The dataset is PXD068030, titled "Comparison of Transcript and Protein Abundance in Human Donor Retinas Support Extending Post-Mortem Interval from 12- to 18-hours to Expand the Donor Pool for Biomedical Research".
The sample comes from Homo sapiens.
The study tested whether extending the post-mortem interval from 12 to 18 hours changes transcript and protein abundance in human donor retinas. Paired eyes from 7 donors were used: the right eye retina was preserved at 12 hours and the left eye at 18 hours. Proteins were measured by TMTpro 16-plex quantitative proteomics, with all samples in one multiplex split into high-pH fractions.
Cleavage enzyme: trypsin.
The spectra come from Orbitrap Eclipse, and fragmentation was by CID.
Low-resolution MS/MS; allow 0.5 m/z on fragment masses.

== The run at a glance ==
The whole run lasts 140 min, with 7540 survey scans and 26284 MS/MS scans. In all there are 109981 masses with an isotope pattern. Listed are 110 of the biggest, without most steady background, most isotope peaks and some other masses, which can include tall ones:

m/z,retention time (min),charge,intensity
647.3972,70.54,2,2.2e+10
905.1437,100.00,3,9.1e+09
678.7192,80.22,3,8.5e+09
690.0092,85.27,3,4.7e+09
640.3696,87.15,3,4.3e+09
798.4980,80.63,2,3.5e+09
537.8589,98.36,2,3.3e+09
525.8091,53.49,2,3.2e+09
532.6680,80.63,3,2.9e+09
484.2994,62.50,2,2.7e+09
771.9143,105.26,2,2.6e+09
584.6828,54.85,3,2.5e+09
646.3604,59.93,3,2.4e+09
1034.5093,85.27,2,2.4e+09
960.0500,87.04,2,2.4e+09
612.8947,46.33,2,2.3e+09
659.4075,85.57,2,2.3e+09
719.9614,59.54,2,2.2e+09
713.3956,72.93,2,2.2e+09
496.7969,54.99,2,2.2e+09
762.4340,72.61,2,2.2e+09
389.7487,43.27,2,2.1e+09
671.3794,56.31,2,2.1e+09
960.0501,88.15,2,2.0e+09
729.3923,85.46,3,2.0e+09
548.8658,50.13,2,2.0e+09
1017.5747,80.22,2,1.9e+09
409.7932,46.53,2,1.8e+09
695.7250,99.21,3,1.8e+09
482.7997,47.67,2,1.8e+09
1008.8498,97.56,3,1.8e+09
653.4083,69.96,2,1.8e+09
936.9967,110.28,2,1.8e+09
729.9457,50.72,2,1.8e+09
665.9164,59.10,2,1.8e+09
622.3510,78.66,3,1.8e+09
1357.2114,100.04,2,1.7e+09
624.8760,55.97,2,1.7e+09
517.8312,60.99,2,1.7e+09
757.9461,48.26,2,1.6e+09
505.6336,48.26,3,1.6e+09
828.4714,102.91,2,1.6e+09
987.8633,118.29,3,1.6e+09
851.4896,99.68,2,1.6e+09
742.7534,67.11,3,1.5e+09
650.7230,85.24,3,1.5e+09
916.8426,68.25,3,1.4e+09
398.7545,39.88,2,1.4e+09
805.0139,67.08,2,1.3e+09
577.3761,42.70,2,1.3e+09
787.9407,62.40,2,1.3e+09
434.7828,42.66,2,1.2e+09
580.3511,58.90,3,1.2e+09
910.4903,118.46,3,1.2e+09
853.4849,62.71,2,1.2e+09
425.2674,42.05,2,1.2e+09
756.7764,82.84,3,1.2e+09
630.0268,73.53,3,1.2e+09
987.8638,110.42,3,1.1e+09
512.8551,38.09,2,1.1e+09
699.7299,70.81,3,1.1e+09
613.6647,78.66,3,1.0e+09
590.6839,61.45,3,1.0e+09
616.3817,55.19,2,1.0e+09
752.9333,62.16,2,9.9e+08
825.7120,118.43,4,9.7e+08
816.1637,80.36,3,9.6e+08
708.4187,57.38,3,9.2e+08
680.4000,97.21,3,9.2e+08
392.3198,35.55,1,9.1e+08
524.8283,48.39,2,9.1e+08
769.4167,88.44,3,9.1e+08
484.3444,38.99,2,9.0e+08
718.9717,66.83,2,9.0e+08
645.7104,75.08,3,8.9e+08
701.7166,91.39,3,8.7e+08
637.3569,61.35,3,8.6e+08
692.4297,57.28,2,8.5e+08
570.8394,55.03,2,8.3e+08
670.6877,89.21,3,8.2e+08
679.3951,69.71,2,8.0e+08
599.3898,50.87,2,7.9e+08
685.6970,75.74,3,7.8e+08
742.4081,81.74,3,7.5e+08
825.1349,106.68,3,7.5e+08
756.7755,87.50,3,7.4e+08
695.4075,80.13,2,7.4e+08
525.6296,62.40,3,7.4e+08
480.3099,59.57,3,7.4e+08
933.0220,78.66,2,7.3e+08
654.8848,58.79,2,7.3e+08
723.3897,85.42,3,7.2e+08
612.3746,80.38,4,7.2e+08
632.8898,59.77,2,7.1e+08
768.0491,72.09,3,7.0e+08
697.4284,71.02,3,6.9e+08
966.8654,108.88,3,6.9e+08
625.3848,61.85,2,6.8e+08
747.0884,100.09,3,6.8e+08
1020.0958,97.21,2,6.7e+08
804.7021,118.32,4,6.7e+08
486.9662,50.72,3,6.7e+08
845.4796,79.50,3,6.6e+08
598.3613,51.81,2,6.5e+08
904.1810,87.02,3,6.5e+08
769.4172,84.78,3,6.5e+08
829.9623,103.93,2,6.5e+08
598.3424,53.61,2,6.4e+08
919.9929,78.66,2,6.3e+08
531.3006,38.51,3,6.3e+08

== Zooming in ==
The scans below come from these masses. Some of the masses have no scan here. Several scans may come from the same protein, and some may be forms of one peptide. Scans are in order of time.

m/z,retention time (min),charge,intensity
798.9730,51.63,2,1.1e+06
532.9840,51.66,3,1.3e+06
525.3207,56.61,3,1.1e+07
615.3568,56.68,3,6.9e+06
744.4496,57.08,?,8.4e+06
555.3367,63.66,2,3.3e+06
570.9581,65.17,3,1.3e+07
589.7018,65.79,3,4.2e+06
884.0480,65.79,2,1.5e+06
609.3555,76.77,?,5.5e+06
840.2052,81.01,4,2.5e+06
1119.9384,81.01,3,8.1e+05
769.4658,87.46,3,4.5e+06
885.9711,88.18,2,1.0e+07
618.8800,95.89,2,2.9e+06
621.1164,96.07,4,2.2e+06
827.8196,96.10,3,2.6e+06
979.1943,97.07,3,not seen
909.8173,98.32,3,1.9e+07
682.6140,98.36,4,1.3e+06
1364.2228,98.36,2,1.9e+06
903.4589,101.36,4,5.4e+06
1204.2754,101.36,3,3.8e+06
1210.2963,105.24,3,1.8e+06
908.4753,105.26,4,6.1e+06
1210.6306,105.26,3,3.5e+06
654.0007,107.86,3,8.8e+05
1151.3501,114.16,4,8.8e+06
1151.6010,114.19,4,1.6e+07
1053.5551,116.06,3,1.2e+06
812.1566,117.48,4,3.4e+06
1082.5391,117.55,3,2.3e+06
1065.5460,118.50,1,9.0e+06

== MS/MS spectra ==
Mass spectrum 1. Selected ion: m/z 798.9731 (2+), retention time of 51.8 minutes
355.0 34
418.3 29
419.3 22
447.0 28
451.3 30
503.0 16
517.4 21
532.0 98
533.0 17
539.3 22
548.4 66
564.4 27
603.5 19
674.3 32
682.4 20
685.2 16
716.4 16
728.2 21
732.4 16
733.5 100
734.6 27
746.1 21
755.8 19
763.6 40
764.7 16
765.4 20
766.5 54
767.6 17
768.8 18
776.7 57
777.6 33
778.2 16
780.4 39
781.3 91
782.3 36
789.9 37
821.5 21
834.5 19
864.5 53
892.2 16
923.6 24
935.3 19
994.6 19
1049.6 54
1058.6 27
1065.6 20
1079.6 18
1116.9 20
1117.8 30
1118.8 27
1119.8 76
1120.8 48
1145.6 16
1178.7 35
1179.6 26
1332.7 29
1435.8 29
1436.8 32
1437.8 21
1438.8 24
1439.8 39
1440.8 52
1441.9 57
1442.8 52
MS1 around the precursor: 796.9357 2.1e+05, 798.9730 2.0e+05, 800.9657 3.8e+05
Peptide call: [+304.2071]-NIAAFGGNPK[+304.2071]
Confidence: secure
Could also be: n/a
Annotated peaks: b1 at 419.3 | y1 at 451.3 | y2 at 548.4 | b3 at 603.5 | b4 at 674.3 | precursor-H2O++ at 789.9 | b5 at 821.5 | y6 at 923.6 | y7 at 994.6 | b8 at 1049.6 | y8 at 1065.6 | y9 at 1178.7 | y9 isotope at 1179.6

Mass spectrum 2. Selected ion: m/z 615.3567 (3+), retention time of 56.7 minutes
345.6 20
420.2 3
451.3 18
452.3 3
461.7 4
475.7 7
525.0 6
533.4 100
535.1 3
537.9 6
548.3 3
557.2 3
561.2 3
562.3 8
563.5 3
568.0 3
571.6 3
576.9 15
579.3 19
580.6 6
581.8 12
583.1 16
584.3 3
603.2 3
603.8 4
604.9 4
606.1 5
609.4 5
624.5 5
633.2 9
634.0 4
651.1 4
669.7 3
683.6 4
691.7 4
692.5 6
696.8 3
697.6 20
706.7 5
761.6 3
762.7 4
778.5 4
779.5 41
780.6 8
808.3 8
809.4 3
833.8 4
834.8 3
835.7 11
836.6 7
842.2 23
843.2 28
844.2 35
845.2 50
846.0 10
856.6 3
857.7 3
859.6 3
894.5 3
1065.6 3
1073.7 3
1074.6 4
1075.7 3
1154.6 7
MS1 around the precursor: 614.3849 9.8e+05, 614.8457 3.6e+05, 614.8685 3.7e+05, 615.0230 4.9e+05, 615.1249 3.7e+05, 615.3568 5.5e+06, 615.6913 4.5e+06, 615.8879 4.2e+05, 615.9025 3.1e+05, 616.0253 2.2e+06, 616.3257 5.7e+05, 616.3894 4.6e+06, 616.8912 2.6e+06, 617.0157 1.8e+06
Peptide call: [+304.2071]-RNDIFDSLQK[+304.2071]
Confidence: secure
Could also be: n/a
Annotated peaks: b3++ at 345.6 | y1 at 451.3 | y1 isotope at 452.3 | b6++ at 533.4 | y2-NH3 at 562.3 | y2-NH3 isotope at 563.5 | b7++ at 576.9 | y2 at 579.3 | b8++ at 633.2 | b9++ at 697.6 | y4 at 779.5 | y4 isotope at 780.6 | y5 at 894.5 | b6 at 1065.6 | y7 at 1154.6

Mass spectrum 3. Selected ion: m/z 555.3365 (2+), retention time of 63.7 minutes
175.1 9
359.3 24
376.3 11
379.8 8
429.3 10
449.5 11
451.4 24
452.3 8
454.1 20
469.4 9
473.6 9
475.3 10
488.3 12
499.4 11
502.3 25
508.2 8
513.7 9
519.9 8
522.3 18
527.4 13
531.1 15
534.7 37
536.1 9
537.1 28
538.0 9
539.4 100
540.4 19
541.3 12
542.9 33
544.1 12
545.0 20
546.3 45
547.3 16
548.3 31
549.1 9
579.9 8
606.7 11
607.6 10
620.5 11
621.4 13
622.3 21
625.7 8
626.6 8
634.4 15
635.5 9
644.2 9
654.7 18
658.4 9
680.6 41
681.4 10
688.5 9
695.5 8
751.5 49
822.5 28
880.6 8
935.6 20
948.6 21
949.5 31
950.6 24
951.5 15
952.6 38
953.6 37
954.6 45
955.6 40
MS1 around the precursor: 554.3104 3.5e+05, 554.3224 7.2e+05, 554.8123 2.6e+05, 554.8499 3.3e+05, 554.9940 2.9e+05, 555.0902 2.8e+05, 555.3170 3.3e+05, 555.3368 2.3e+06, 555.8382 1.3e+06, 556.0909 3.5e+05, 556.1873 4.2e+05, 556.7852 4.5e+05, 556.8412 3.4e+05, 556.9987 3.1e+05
Peptide call: [+304.2071]-GIFEALR
Confidence: uncertain
Could also be: n/a
Annotated peaks: y1 at 175.1 | y3 at 359.3 | b2 at 475.3 | y4 at 488.3 | precursor-H2O++ at 546.3 | b3 at 622.3 | b4 at 751.5 | b5 at 822.5 | b6 at 935.6

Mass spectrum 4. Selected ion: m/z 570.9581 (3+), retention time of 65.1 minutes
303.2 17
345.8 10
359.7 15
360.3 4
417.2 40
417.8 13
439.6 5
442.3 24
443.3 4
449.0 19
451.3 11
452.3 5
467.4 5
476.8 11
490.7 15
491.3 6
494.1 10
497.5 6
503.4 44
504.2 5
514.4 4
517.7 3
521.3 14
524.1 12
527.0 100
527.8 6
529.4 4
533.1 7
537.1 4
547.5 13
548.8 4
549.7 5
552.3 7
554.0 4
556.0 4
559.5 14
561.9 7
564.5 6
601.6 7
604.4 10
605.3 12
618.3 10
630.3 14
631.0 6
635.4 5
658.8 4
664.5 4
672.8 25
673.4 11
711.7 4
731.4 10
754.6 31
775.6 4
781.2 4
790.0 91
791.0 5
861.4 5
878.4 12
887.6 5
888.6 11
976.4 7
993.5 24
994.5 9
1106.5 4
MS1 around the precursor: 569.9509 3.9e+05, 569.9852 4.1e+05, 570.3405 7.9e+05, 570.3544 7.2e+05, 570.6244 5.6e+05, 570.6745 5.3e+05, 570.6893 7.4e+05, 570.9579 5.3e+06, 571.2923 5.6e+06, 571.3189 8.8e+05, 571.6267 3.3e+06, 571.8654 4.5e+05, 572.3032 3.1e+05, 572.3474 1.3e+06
Peptide call: [+304.2071]-HYLDFINHYAN
Confidence: secure
Could also be: n/a
Annotated peaks: b2++ at 303.2 | b3++ at 359.7 | b4++ at 417.2 | b1 at 442.3 | b1 isotope at 443.3 | b8+++ at 449.0 | b5++ at 490.7 | b9+++ at 503.4 | b10+++ at 527.0 | b6++ at 547.5 | y9++ at 554.0 | b7++ at 604.4 | b2 at 605.3 | y5 at 618.3 | y10++ at 635.4 | b8++ at 672.8 | y6 at 731.4 | b9++ at 754.6 | b10++ at 790.0 | y7-NH3 at 861.4 | y7 at 878.4 | y8 at 993.5 | y8 isotope at 994.5 | y9 at 1106.5

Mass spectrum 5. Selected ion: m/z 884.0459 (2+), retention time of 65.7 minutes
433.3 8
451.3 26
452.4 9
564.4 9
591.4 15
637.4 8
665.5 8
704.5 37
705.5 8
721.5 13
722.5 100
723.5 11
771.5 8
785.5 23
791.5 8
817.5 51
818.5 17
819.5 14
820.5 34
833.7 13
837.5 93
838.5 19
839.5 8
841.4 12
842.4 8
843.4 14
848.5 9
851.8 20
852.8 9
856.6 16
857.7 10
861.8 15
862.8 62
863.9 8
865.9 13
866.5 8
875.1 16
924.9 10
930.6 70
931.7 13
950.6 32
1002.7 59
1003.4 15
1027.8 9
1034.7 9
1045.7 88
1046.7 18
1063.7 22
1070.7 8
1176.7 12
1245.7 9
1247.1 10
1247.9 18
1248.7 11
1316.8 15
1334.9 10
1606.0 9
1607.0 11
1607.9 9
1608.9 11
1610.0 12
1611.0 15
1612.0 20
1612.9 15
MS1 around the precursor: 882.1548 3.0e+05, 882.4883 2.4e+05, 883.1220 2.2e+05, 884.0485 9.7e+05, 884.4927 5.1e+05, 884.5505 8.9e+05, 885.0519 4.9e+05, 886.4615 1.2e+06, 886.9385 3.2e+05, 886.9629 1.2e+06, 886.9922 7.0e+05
Peptide call: [+304.2071]-IFRYFATLK[+304.2071]
Confidence: probable
Could also be: n/a
Annotated peaks: y1-H2O or y5-H2O++ at 433.3 | y1 at 451.3 | y1 isotope at 452.4 | y2 at 564.4 | y3 at 665.5 | b3-NH3 at 704.5 | b3-NH3 isotope at 705.5 | b3 at 721.5 | b4-H2O or y5-NH3 at 866.5 | precursor-H2O++ at 875.1 | b8 at 1316.8

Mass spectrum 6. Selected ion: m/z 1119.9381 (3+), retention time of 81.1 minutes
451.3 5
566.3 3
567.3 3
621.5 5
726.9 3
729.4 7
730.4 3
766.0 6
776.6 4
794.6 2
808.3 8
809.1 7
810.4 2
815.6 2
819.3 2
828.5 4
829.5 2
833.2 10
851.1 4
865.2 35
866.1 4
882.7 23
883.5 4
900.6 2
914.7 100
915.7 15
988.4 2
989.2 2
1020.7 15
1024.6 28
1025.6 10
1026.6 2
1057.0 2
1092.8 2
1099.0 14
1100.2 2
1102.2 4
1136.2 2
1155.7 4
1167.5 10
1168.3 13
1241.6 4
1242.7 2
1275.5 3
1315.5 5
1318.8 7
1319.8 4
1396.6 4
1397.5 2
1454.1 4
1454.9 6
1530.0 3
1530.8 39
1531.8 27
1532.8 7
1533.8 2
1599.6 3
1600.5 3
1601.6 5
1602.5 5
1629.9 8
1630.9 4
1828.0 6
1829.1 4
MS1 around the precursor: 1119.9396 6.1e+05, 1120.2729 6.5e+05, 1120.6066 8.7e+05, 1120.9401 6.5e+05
Peptide call: [+304.2071]-M[+15.9949]DLEK[+304.2071]PNYIVPDYMPVVYDK[+304.2071]
Confidence: secure
Could also be: n/a
Annotated peaks: y1 at 451.3 | y2 at 566.3 | b2 at 567.3 | b5++ at 621.5 | y3 at 729.4 | y3 isotope at 730.4 | y10++ at 766.0 | b8++ at 808.3 | y11++ at 815.6 | y4 at 828.5 | y4 isotope at 829.5 | b9++ at 865.2 | b10++ at 914.7 | b12++ at 1020.7 | y6 at 1024.6 | y6 isotope at 1025.6 | b13++ at 1102.2 | y7 at 1155.7 | b14++ at 1167.5 | b5 at 1241.6 | b5 isotope at 1242.7 | b17++ at 1315.5 | y8 at 1318.8 | y8 isotope at 1319.8 | y10 at 1530.8 | y10 isotope at 1531.8 | y11 at 1629.9 | y11 isotope at 1630.9 | b10 at 1828.0 | b10 isotope at 1829.1

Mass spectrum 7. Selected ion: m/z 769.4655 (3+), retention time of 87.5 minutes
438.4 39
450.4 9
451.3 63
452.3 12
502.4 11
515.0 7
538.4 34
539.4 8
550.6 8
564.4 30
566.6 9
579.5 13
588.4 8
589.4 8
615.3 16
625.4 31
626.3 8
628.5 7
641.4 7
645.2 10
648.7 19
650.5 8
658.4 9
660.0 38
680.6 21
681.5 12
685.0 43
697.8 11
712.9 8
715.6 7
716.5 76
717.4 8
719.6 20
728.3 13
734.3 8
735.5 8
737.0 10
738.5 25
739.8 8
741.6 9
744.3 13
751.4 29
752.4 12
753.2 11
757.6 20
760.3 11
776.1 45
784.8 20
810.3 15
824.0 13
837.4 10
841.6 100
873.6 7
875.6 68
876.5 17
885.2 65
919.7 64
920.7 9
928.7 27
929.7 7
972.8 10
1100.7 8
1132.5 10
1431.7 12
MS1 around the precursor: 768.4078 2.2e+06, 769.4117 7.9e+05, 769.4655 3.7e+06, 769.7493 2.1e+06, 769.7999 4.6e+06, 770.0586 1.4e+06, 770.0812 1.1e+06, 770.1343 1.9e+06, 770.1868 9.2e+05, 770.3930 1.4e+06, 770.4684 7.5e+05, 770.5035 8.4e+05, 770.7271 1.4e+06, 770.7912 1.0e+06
Peptide call: [+304.2071]-VIAPVDEVQISILSSK[+304.2071]
Confidence: probable
Could also be: n/a
Annotated peaks: y1 at 451.3 | y1 isotope at 452.3 | b7++ at 515.0 | y2 at 538.4 | y2 isotope at 539.4 | b8++ at 564.4 | b3 at 588.4 | y3 at 625.4 | y3 isotope at 626.3 | b9++ at 628.5 | b10++ at 685.0 | b11-H2O++ at 719.6 | b11++ at 728.3 | y4 at 738.5 | b12-H2O++ at 776.1 | b13++ at 841.6 | b14++ at 885.2 | b15-H2O++ at 919.7 | b15++ at 928.7

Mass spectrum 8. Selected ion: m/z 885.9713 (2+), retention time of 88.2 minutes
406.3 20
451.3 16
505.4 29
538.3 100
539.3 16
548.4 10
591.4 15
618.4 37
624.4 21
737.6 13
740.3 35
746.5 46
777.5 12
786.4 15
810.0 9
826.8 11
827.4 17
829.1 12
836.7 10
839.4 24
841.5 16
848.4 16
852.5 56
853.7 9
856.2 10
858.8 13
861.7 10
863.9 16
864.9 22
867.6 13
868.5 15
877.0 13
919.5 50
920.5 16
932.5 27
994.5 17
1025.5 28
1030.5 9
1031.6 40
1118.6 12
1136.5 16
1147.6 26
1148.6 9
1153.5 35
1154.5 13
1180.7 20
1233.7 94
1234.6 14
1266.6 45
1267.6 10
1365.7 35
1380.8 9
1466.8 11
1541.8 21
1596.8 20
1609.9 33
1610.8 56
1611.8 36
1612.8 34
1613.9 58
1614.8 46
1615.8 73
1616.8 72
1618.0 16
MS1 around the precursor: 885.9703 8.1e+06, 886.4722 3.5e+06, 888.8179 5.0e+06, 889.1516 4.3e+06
Peptide call: [+304.2071]-TVIQWVSDFSER
Confidence: secure
Could also be: n/a
Annotated peaks: b1 at 406.3 | b2 at 505.4 | y4 at 538.3 | y4 isotope at 539.3 | b3 at 618.4 | y6 at 740.3 | b4 at 746.5 | y7 at 839.4 | precursor-H2O++ at 877.0 | b5 at 932.5 | y8 at 1025.5 | b6 at 1031.6 | b7 at 1118.6 | y9-NH3 at 1136.5 | y9 at 1153.5 | y9 isotope at 1154.5 | b8 at 1233.7 | b8 isotope at 1234.6 | y10 at 1266.6 | y10 isotope at 1267.6 | y11 at 1365.7 | b9 at 1380.8 | b11 at 1596.8

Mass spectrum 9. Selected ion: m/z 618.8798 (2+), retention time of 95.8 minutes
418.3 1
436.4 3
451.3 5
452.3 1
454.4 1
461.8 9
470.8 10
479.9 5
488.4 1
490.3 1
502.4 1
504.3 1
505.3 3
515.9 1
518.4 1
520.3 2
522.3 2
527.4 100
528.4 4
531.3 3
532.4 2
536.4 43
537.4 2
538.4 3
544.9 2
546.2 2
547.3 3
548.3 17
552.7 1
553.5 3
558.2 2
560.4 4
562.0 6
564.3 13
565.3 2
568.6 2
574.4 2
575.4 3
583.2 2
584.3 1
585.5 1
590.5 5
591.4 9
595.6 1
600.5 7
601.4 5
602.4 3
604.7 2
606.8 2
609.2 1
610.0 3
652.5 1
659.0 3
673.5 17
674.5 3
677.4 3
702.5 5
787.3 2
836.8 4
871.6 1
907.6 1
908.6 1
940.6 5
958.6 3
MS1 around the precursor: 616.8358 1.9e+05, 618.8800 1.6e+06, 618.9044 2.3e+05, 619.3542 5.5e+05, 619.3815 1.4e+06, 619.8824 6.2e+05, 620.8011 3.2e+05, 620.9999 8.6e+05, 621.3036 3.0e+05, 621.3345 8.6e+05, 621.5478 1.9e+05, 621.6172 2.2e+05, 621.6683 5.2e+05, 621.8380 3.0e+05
Peptide call: [+304.2071]-AAILPTSIF
Confidence: favoured
Could also be: n/a
Annotated peaks: b3 at 560.4 | y5 at 564.3 | y5 isotope at 565.3 | b4 at 673.5 | b4 isotope at 674.5 | y6 at 677.4 | b7-H2O at 940.6 | b7 at 958.6

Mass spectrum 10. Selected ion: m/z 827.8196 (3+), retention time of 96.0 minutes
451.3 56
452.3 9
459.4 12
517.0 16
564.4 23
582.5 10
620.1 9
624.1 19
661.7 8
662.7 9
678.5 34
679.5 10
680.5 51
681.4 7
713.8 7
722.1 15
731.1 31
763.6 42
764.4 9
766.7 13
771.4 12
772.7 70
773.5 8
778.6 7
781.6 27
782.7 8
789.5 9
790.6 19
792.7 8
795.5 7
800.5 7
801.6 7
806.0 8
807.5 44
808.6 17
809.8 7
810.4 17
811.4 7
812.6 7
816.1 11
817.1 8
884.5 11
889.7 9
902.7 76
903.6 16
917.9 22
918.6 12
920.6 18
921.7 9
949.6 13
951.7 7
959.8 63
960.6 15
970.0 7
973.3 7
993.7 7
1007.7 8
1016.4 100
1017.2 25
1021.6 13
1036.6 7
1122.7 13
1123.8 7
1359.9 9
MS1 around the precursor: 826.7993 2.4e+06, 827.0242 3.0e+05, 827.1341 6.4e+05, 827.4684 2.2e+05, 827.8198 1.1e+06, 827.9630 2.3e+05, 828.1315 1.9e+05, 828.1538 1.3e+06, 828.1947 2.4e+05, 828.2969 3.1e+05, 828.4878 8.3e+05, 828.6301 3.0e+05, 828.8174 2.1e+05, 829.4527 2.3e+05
Peptide call: [+304.2071]-RILDDDTIITTLENLK[+304.2071]
Confidence: secure
Could also be: n/a
Annotated peaks: y1 at 451.3 | y1 isotope at 452.3 | b5++ at 459.4 | b6++ at 517.0 | y2 at 564.4 | b8++ at 624.1 | y3 at 678.5 | y3 isotope at 679.5 | b9++ at 680.5 | b10-H2O++ at 722.1 | b10++ at 731.1 | b11-H2O++ at 772.7 | b11++ at 781.6 | y4-H2O at 789.5 | y4 at 807.5 | y4 isotope at 808.6 | b13++ at 902.7 | y5 at 920.6 | y5 isotope at 921.7 | b14++ at 959.8 | b15++ at 1016.4 | y6 at 1021.6 | y7 at 1122.7 | y7 isotope at 1123.8 | b9 at 1359.9

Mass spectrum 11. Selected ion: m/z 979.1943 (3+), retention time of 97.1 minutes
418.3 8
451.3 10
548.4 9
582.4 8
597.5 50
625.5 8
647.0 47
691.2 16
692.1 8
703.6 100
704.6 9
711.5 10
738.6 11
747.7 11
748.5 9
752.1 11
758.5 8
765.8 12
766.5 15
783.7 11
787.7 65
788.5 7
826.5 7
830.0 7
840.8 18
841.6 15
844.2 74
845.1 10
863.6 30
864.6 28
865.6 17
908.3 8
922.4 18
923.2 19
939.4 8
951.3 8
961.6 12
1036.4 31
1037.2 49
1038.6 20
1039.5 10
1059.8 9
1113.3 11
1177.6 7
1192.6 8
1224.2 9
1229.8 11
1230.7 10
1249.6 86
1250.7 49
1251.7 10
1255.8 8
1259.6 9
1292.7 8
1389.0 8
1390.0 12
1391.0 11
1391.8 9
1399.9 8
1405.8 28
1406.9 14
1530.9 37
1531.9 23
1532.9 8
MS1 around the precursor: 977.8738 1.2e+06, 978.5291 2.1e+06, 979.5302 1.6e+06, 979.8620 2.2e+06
Peptide call: [+304.2071]-FRENVQDVLPALPNPDDYFLLR
Confidence: probable
Could also be: n/a
Annotated peaks: y4 at 548.4 | b7++ at 597.5 | y10++ at 625.5 | b8++ at 647.0 | b9++ at 703.6 | y5 at 711.5 | b10++ at 752.1 | y13++ at 765.8 | b11++ at 787.7 | y6 at 826.5 | b12++ at 844.2 | y8 at 1038.6 | y8 isotope at 1039.5 | b17++ at 1113.3 | y10 at 1249.6 | y10 isotope at 1250.7 | b8 at 1292.7 | b9-NH3 at 1389.0 | b9 at 1405.8 | b9 isotope at 1406.9 | y13 at 1530.9 | y13 isotope at 1531.9

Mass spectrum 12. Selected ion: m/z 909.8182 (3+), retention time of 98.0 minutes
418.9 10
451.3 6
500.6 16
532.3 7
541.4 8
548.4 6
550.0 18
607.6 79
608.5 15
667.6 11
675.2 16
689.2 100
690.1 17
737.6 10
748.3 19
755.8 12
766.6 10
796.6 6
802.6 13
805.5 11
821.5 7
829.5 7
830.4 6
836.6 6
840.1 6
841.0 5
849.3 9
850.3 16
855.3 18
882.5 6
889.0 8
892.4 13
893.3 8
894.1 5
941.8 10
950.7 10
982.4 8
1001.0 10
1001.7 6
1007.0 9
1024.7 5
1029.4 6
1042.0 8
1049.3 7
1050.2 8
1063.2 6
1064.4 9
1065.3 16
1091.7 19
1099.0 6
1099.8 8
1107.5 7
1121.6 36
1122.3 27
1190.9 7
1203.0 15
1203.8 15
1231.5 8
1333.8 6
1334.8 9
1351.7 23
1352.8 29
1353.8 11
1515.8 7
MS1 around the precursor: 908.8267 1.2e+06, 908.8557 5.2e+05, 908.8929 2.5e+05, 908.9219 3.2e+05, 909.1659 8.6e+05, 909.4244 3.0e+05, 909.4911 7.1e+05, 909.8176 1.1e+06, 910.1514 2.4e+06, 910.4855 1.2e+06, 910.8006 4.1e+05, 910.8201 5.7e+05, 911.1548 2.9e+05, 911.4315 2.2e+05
Peptide call: [+304.2071]-HVPVVYVDYPGPASLTQIYGTF
Confidence: secure
Could also be: n/a
Annotated peaks: b5++ at 418.9 | b6++ at 500.6 | b2 at 541.4 | b7++ at 550.0 | b8++ at 607.6 | b9++ at 689.2 | b4 or b10++ at 737.6 | b12-H2O++ at 805.5 | y7 at 829.5 | b5 at 836.6 | b13++ at 850.3 | b16++ at 1001.0 | y9 at 1029.4 | b18++ at 1121.6 | b19++ at 1203.0 | b20++ at 1231.5 | y13-H2O at 1333.8 | y13 at 1351.7

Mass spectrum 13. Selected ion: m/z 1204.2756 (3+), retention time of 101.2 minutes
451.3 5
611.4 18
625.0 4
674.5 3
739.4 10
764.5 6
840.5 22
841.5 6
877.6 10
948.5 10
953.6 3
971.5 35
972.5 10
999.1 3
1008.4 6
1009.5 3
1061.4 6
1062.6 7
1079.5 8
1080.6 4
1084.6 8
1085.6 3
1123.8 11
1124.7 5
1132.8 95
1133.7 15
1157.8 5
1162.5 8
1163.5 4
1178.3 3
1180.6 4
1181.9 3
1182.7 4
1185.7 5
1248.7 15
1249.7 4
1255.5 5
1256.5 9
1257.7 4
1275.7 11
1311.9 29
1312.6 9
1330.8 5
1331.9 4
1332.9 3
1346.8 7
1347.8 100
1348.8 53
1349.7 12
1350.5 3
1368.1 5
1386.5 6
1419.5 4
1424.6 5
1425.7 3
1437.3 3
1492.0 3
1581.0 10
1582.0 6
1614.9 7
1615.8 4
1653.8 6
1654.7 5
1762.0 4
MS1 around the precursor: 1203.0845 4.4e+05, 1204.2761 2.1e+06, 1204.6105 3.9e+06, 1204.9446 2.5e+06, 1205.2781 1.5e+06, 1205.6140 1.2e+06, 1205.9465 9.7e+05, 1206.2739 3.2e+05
Peptide call: [+304.2071]-MNTLLANGEVPGLFEGDEYATLMTQC[+57.0215]K[+304.2071]
Confidence: secure
Could also be: n/a
Annotated peaks: y1 at 451.3 | y2 at 611.4 | y3 at 739.4 | b4 at 764.5 | y4 at 840.5 | y4 isotope at 841.5 | b5 at 877.6 | b6 at 948.5 | y5-H2O at 953.6 | y5 at 971.5 | y5 isotope at 972.5 | y14++ at 999.1 | b7 at 1062.6 | y6 at 1084.6 | y6 isotope at 1085.6 | y17-H2O++ at 1123.8 | y17++ at 1132.8 | b19++ at 1178.3 | y7 at 1185.7 | b9 at 1248.7 | b9 isotope at 1249.7 | y8 at 1256.5 | y8 isotope at 1257.7 | b22-H2O++ at 1311.9 | b10-NH3 at 1330.8 | b10-NH3 isotope at 1331.9 | b10 at 1347.8 | b10 isotope at 1348.8 | b26++ at 1581.0 | b13 at 1614.9 | b13 isotope at 1615.8 | b14 at 1762.0

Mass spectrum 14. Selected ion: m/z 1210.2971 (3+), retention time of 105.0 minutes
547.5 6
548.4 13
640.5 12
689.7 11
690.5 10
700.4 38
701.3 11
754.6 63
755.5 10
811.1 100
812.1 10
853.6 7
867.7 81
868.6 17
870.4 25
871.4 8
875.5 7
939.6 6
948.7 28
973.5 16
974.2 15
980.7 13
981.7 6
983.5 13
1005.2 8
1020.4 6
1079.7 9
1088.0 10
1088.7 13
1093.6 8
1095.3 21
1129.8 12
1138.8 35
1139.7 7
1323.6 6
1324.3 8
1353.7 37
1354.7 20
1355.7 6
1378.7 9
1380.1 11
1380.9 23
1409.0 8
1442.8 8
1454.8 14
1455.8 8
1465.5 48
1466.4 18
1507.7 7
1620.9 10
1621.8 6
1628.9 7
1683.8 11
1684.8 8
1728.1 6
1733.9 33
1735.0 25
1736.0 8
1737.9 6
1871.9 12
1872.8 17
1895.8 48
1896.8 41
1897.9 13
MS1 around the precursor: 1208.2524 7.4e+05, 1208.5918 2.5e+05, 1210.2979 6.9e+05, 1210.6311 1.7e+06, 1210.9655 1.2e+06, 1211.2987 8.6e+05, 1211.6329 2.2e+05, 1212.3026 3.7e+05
Peptide call: [+304.2071]-REEFVQWVELLPDTQTPSWLGLPNNAER
Confidence: secure
Could also be: n/a
Annotated peaks: b6++ at 547.5 | b7++ at 640.5 | y6 at 700.4 | y6 isotope at 701.3 | b9++ at 754.6 | b10++ at 811.1 | b11++ at 867.7 | y8 at 870.4 | y8 isotope at 871.4 | y17-H2O++ at 939.6 | y17++ at 948.7 | b13++ at 973.5 | y9 at 983.5 | y18++ at 1005.2 | b15++ at 1088.0 | b6 at 1093.6 | b16-H2O++ at 1129.8 | b16++ at 1138.8 | y12 at 1353.7 | y12 isotope at 1354.7 | b8 at 1378.7 | b20++ at 1380.1 | b21++ at 1409.0 | y13 at 1454.8 | b22++ at 1465.5 | b9 at 1507.7 | b10 at 1620.9 | b10 isotope at 1621.8 | y15 at 1683.8 | y15 isotope at 1684.8 | b27++ at 1728.1 | b11 at 1733.9 | b11 isotope at 1735.0 | y17 at 1895.8 | y17 isotope at 1896.8

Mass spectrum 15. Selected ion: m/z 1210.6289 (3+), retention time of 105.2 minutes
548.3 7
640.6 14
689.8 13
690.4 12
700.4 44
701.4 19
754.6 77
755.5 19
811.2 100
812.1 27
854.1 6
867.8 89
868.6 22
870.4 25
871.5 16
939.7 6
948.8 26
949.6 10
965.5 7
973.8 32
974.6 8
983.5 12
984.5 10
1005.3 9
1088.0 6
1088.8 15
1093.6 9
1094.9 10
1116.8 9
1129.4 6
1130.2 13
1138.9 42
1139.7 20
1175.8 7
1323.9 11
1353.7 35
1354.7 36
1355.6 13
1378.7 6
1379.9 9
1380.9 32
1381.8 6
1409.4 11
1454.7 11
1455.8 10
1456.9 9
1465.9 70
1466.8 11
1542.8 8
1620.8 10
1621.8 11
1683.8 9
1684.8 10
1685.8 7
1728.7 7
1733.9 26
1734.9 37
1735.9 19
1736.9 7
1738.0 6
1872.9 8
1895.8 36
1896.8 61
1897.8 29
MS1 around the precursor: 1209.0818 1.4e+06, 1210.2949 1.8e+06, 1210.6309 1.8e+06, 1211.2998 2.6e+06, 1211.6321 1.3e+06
Against scan 14, the neutral mass is about 1.00 Da heavier. The peaks in common include scan 14's b21++, b22++, y6, y8, y9, y12, y13 and y17++.
Peptide call: [+304.2071]-REEFVQWVELLPDTQ[+0.9840]TPSWLGLPNNAER
Confidence: uncertain
Could also be: [+304.2071]-REEFVQ[+0.9840]WVELLPDTQTPSWLGLPNNAER (outside chance); [+304.2071]-REEFVQWVELLPDTQTPSWLGLPNNAER with an M+1 precursor (outside chance)
Annotated peaks (best match): b7++ at 640.6 | b8++ at 689.8 | y6 at 700.4 | b9++ at 754.6 | b10++ at 811.2 | b11++ at 867.8 | y8 at 870.4 | y8 isotope at 871.5 | y17++ at 948.8 | b13++ at 973.8 | y9 at 983.5 | b15++ at 1088.8 | b6 at 1093.6 | b16-H2O++ at 1130.2 | b16++ at 1138.9 | y12 at 1353.7 | y12 isotope at 1354.7 | b8 at 1378.7 | b20++ at 1380.9 | b21++ at 1409.4 | y13 at 1454.7 | y13 isotope at 1455.8 | b22++ at 1465.9 | b10 at 1620.8 | b10 isotope at 1621.8 | b27++ at 1728.7 | b11 at 1733.9 | y17 at 1896.8 | y17 isotope at 1897.8

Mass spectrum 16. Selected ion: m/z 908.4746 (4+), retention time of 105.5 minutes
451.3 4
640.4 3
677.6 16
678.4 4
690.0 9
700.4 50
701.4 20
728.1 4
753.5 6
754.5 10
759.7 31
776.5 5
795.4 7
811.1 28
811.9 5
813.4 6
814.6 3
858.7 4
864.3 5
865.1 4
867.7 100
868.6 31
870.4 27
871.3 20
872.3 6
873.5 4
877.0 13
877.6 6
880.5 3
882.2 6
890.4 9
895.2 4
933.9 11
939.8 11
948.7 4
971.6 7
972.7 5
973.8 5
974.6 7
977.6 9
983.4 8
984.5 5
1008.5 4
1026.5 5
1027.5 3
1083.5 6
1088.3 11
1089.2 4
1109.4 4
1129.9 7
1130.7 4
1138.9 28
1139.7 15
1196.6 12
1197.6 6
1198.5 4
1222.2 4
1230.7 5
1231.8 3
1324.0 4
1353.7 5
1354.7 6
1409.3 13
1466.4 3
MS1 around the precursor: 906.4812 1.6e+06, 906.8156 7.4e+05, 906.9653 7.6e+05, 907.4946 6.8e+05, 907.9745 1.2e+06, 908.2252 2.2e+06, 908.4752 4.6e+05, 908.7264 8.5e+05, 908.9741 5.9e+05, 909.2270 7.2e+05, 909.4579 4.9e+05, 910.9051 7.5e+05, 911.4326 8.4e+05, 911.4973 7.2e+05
Peptide call: [+304.2071]-REEFVQWVELLPDTQTPSWLGLPNNAER with an M+2 precursor
Confidence: probable
Could also be: n/a
Annotated peaks: b7++ at 640.4 | y12++ at 677.6 | b8++ at 690.0 | y6 at 700.4 | b9++ at 754.5 | y7-H2O at 795.4 | b10++ at 811.1 | y7 at 813.4 | y7 isotope at 814.6 | b11++ at 867.7 | y8 at 870.4 | y9 at 983.4 | y9 isotope at 984.5 | b15++ at 1088.3 | b16++ at 1138.9 | b18++ at 1230.7 | y12 at 1353.7

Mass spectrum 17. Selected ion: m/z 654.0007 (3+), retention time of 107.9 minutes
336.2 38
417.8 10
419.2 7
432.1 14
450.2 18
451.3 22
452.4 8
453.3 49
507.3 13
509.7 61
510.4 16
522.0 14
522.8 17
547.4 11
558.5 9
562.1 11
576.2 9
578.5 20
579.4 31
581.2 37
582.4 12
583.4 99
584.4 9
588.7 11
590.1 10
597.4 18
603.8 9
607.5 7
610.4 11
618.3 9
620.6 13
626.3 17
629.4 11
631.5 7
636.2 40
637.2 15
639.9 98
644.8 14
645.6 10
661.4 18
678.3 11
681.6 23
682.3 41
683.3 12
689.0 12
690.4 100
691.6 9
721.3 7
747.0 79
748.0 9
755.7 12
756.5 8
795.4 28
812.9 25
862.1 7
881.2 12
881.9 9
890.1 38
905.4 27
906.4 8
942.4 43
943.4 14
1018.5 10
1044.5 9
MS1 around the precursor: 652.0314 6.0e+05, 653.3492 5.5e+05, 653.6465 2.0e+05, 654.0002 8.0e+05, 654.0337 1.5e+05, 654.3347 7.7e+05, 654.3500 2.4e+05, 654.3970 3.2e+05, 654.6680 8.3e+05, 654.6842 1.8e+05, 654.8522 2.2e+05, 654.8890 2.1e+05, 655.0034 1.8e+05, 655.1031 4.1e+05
Peptide call: [+304.2071]-VSPDMAIFITMNPGY
Confidence: probable
Could also be: n/a
Annotated peaks: y3 at 336.2 | y4-H2O at 432.1 | y4 at 450.2 | b7++ at 509.7 | y5 at 581.2 | y5 isotope at 582.4 | b8++ at 583.4 | b9++ at 639.9 | b10-H2O++ at 681.6 | y6 at 682.3 | y6 isotope at 683.3 | b10++ at 690.4 | b11-H2O++ at 747.0 | y7 at 795.4 | b12++ at 812.9 | b14++ at 890.1 | b6 at 905.4 | b6 isotope at 906.4 | y8 at 942.4 | y8 isotope at 943.4 | b7 at 1018.5

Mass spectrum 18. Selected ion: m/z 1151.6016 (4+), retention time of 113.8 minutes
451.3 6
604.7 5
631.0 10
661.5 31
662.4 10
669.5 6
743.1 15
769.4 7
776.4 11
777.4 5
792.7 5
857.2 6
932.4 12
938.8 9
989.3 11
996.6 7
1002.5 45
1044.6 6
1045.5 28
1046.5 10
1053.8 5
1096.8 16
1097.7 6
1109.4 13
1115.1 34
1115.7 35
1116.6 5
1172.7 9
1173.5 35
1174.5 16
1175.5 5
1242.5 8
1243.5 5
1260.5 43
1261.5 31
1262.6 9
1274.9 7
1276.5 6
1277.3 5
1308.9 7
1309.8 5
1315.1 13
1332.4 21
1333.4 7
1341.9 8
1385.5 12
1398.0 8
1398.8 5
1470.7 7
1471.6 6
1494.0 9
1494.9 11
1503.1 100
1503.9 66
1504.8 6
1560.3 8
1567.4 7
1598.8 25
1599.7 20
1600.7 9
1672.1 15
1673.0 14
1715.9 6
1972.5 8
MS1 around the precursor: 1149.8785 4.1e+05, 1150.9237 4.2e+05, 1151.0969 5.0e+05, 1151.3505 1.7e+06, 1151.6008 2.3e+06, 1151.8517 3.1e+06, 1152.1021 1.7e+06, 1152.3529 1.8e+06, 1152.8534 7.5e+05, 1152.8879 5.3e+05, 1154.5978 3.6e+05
Peptide call: [+304.2071]-GYEDYLQSPLQPLMDNLESQTYEVFEK[+304.2071]DPIK[+304.2071] with an M+1 precursor
Confidence: uncertain
Could also be: [+304.2071]-GYEDYLQSPLQPLMDN[+0.9840]LESQTYEVFEK[+304.2071]DPIK[+304.2071] (outside chance); [+304.2071]-GYEDYLQSPLQPLMDNLESQ[+0.9840]TYEVFEK[+304.2071]DPIK[+304.2071] (outside chance)
Annotated peaks (best match): y1 at 451.3 | b8++ at 631.0 | y3 at 661.5 | y3 isotope at 662.4 | y6++ at 669.5 | y7++ at 743.1 | b4 at 769.4 | y4 at 776.4 | y4 isotope at 777.4 | y8++ at 792.7 | y9++ at 857.2 | b5 at 932.4 | y10++ at 938.8 | y11++ at 989.3 | y20+++ at 1002.5 | b6 at 1045.5 | b6 isotope at 1046.5 | y13++ at 1096.8 | y23+++ at 1115.1 | b7 at 1173.5 | b7 isotope at 1174.5 | b8-H2O at 1242.5 | b8 at 1260.5 | b8 isotope at 1261.5 | y16++ at 1274.9 | y17++ at 1332.4 | y18++ at 1398.0 | b10 at 1470.7 | b10 isotope at 1471.6 | y20++ at 1503.1 | b11 at 1598.8 | b11 isotope at 1599.7 | y23++ at 1672.1 | y24++ at 1715.9

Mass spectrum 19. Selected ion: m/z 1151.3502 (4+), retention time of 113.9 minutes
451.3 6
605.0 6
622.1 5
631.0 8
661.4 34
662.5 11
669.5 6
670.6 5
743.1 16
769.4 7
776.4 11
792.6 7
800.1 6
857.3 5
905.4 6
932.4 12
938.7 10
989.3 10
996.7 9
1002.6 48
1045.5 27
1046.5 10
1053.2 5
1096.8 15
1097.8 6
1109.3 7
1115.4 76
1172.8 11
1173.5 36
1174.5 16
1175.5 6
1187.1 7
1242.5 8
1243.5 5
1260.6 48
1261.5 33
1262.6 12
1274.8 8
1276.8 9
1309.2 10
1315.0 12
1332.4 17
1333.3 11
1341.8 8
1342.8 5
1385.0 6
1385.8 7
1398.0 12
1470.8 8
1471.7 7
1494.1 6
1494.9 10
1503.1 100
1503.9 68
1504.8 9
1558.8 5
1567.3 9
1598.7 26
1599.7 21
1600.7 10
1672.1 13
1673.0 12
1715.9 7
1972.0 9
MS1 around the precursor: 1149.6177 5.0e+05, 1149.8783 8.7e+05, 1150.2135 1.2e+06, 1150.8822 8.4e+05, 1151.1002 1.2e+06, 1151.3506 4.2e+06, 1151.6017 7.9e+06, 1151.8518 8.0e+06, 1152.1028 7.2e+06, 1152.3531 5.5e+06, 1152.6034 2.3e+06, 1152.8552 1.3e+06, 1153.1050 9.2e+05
Peptide call: [+304.2071]-GYEDYLQSPLQPLMDNLESQTYEVFEK[+304.2071]DPIK[+304.2071]
Confidence: secure
Could also be: n/a
Annotated peaks: y1 at 451.3 | y5++ at 605.0 | b8++ at 631.0 | y3 at 661.4 | y3 isotope at 662.5 | y6++ at 669.5 | y7++ at 743.1 | b4 at 769.4 | y4 at 776.4 | y8++ at 792.6 | b11++ at 800.1 | b5 at 932.4 | y10++ at 938.7 | y11++ at 989.3 | y20+++ at 1002.6 | b6 at 1045.5 | b6 isotope at 1046.5 | y12++ at 1053.2 | y13++ at 1096.8 | y23+++ at 1115.4 | b7 at 1173.5 | b7 isotope at 1174.5 | b8-H2O at 1242.5 | b8 at 1260.6 | b8 isotope at 1261.5 | y16++ at 1274.8 | y17++ at 1332.4 | y18++ at 1398.0 | b10 at 1470.8 | b10 isotope at 1471.7 | y20++ at 1503.1 | y21++ at 1567.3 | b11 at 1598.7 | b11 isotope at 1599.7 | y23++ at 1672.1

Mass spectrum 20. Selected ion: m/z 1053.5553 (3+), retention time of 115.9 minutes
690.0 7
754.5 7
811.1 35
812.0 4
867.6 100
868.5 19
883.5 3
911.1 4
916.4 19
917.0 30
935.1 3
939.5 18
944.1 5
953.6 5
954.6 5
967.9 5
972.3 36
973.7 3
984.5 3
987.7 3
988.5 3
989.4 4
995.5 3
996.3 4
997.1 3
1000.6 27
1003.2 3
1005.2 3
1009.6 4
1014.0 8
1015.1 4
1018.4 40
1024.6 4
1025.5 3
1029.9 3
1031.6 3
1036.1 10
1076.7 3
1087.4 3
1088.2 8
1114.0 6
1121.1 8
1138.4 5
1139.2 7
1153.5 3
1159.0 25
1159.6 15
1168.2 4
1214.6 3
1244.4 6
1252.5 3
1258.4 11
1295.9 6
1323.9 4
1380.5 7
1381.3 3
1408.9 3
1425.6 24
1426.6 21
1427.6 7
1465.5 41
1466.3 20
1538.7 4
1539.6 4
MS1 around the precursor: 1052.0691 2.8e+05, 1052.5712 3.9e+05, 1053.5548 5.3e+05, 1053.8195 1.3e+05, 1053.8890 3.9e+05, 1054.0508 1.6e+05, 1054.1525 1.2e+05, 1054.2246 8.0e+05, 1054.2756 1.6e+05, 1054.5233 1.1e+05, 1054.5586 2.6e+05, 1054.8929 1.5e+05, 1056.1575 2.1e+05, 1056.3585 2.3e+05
Against scan 14, the neutral mass is about 470.23 Da lighter. Shared peaks include scan 14's b10++, b11++, b13++, b15++, b20++ and b22++. Moved by the same mass: scan 14's y12 to 883.5 (y8 here), y13 to 984.5 (y9 here), y17 to 1425.6 (y13 here).
Peptide call: [+304.2071]-REEFVQWVELLPDTQTPSWLGLPN
Confidence: secure
Could also be: n/a
Annotated peaks: b10++ at 811.1 | b11++ at 867.6 | y8 at 883.5 | b12++ at 916.4 | b13++ at 973.7 | y9 at 984.5 | b15++ at 1088.2 | b19++ at 1323.9 | b20++ at 1380.5 | y13 at 1425.6 | y13 isotope at 1426.6 | b22++ at 1465.5 | y14 at 1538.7 | y14 isotope at 1539.6

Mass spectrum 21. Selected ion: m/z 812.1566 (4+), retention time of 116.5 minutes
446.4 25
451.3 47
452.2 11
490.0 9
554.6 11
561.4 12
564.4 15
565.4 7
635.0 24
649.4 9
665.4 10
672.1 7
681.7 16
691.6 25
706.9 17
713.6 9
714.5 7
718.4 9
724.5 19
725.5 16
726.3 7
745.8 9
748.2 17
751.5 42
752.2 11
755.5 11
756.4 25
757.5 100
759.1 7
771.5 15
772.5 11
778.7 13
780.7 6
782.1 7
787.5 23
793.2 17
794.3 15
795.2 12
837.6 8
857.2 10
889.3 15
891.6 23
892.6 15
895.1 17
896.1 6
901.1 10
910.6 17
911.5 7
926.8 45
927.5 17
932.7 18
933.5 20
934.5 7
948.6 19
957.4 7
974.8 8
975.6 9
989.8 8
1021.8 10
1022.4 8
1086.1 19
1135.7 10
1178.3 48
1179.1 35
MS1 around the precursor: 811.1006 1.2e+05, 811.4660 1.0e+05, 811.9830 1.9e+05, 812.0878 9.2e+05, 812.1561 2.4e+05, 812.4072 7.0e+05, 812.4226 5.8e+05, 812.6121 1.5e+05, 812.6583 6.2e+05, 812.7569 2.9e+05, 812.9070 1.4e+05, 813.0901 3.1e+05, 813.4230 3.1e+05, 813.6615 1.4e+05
Peptide call: [+304.2071]-PAVEAYGEFLC[+57.0215]MFEENYPETLK[+304.2071]
Confidence: secure
Could also be: n/a
Annotated peaks: y5++ at 446.4 | y1 at 451.3 | y1 isotope at 452.2 | y2 at 564.4 | y2 isotope at 565.4 | y8++ at 649.4 | y3 at 665.4 | b11++ at 771.5 | y10++ at 787.5 | y5 at 891.6 | y5 isotope at 892.6 | b13++ at 910.6 | y13++ at 989.8 | b17++ at 1178.3

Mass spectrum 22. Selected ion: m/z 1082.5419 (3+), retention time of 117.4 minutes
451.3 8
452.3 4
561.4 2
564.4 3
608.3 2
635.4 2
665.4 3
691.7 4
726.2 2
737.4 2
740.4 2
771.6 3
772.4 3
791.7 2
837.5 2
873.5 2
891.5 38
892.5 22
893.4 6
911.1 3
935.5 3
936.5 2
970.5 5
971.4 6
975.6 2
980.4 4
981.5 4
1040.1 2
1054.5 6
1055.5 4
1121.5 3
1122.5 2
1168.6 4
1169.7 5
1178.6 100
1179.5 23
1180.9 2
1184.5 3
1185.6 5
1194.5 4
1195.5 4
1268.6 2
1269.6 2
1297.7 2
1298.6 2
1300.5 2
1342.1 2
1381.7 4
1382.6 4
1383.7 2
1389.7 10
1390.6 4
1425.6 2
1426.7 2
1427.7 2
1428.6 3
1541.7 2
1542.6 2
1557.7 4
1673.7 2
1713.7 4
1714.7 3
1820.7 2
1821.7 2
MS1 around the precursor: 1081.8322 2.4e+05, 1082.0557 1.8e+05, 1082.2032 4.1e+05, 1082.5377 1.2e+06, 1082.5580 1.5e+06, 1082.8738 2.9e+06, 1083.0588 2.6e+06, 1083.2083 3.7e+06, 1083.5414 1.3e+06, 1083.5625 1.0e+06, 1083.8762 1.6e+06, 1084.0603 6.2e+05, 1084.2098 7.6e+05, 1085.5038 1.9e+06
Same neutral mass as scan 21, in a different charge state. Recurring here: that scan's y1, y2, y3 and y5.
Peptide call: [+304.2071]-PAVEAYGEFLC[+57.0215]MFEENYPETLK[+304.2071]
Confidence: secure
Could also be: n/a
Annotated peaks: y1 at 451.3 | y2 at 564.4 | y3 at 665.4 | b5 at 772.4 | y5-H2O at 873.5 | y5 at 891.5 | y5 isotope at 892.5 | b6 at 935.5 | b6 isotope at 936.5 | y13-H2O++ at 980.4 | y6 at 1054.5 | y6 isotope at 1055.5 | b8 at 1121.5 | b8 isotope at 1122.5 | y7 at 1168.6 | b9 at 1268.6 | b9 isotope at 1269.6 | y8 at 1297.7 | y8 isotope at 1298.6 | b10 at 1381.7 | b10 isotope at 1382.6 | b11 at 1541.7

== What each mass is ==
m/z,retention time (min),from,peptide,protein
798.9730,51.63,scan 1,[+304.2071]-NIAAFGGNPK[+304.2071],BCHE
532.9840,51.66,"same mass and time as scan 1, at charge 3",[+304.2071]-NIAAFGGNPK[+304.2071],BCHE
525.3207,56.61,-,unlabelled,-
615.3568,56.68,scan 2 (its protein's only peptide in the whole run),[+304.2071]-RNDIFDSLQK[+304.2071],PRUNE1 (rests on one peptide)
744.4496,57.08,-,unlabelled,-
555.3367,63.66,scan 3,[+304.2071]-GIFEALR (uncertain),"DYNC1H1, if the peptide is right"
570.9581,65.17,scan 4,[+304.2071]-HYLDFINHYAN,DYNC1H1
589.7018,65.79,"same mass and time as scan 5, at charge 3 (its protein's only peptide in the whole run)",[+304.2071]-IFRYFATLK[+304.2071],MICU1 (rests on one peptide)
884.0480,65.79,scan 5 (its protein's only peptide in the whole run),[+304.2071]-IFRYFATLK[+304.2071],MICU1 (rests on one peptide)
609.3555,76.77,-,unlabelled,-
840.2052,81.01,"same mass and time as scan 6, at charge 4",[+304.2071]-M[+15.9949]DLEK[+304.2071]PNYIVPDYMPVVYDK[+304.2071],DYNC1H1
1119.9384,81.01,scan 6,[+304.2071]-M[+15.9949]DLEK[+304.2071]PNYIVPDYMPVVYDK[+304.2071],DYNC1H1
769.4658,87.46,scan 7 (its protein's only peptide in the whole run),[+304.2071]-VIAPVDEVQISILSSK[+304.2071],PECAM1 (rests on one peptide)
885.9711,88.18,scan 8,[+304.2071]-TVIQWVSDFSER,DYNC1H1
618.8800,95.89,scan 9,[+304.2071]-AAILPTSIF (uncertain),"PRMT5, if the peptide is right"
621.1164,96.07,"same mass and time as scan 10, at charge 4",[+304.2071]-RILDDDTIITTLENLK[+304.2071],DYNC1H1
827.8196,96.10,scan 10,[+304.2071]-RILDDDTIITTLENLK[+304.2071],DYNC1H1
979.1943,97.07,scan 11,[+304.2071]-FRENVQDVLPALPNPDDYFLLR,SEC14L2 (or a close relative)
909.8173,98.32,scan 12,[+304.2071]-HVPVVYVDYPGPASLTQIYGTF,DYNC1H1
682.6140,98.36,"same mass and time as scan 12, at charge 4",[+304.2071]-HVPVVYVDYPGPASLTQIYGTF,DYNC1H1
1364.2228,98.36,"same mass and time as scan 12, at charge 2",[+304.2071]-HVPVVYVDYPGPASLTQIYGTF,DYNC1H1
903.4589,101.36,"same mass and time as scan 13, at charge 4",[+304.2071]-MNTLLANGEVPGLFEGDEYATLMTQC[+57.0215]K[+304.2071],DYNC1H1
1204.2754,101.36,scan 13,[+304.2071]-MNTLLANGEVPGLFEGDEYATLMTQC[+57.0215]K[+304.2071],DYNC1H1
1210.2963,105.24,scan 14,[+304.2071]-REEFVQWVELLPDTQTPSWLGLPNNAER,DYNC1H1
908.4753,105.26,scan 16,[+304.2071]-REEFVQWVELLPDTQTPSWLGLPNNAER with an M+2 precursor,DYNC1H1
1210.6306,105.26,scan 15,[+304.2071]-REEFVQWVELLPDTQ[+0.9840]TPSWLGLPNNAER (uncertain),"DYNC1H1, if the peptide is right"
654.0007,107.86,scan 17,[+304.2071]-VSPDMAIFITMNPGY,DYNC1H1
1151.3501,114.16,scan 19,[+304.2071]-GYEDYLQSPLQPLMDNLESQTYEVFEK[+304.2071]DPIK[+304.2071],PRMT5
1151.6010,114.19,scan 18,[+304.2071]-GYEDYLQSPLQPLMDNLESQTYEVFEK[+304.2071]DPIK[+304.2071] with an M+1 precursor (modification uncertain),PRMT5
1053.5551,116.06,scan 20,[+304.2071]-REEFVQWVELLPDTQTPSWLGLPN,DYNC1H1
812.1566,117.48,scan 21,[+304.2071]-PAVEAYGEFLC[+57.0215]MFEENYPETLK[+304.2071],SEC14L2
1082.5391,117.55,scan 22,[+304.2071]-PAVEAYGEFLC[+57.0215]MFEENYPETLK[+304.2071],SEC14L2
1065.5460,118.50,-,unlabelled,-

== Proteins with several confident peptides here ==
- Scans 4, 6, 8, 10, 12, 13, 14, 16, 17 and 20: 9 peptides of Cytoplasmic dynein 1 heavy chain 1 (DYNC1H1, Q14204). These scans cover residues 2008-2022, 2730-2751, 3008-3034, 3113-3132, 3175-3185, 3759-3774, 4302-4329 and 4474-4485 of its 4646 residues. Scans 3 and 15 may belong here too.
- Scans 11, 21 and 22: 2 peptides of SEC14-like protein 2 (SEC14L2, O76054). These scans cover residues 19-40 and 166-187 of its 403 residues. 1 of the peptides could also come from a close relative.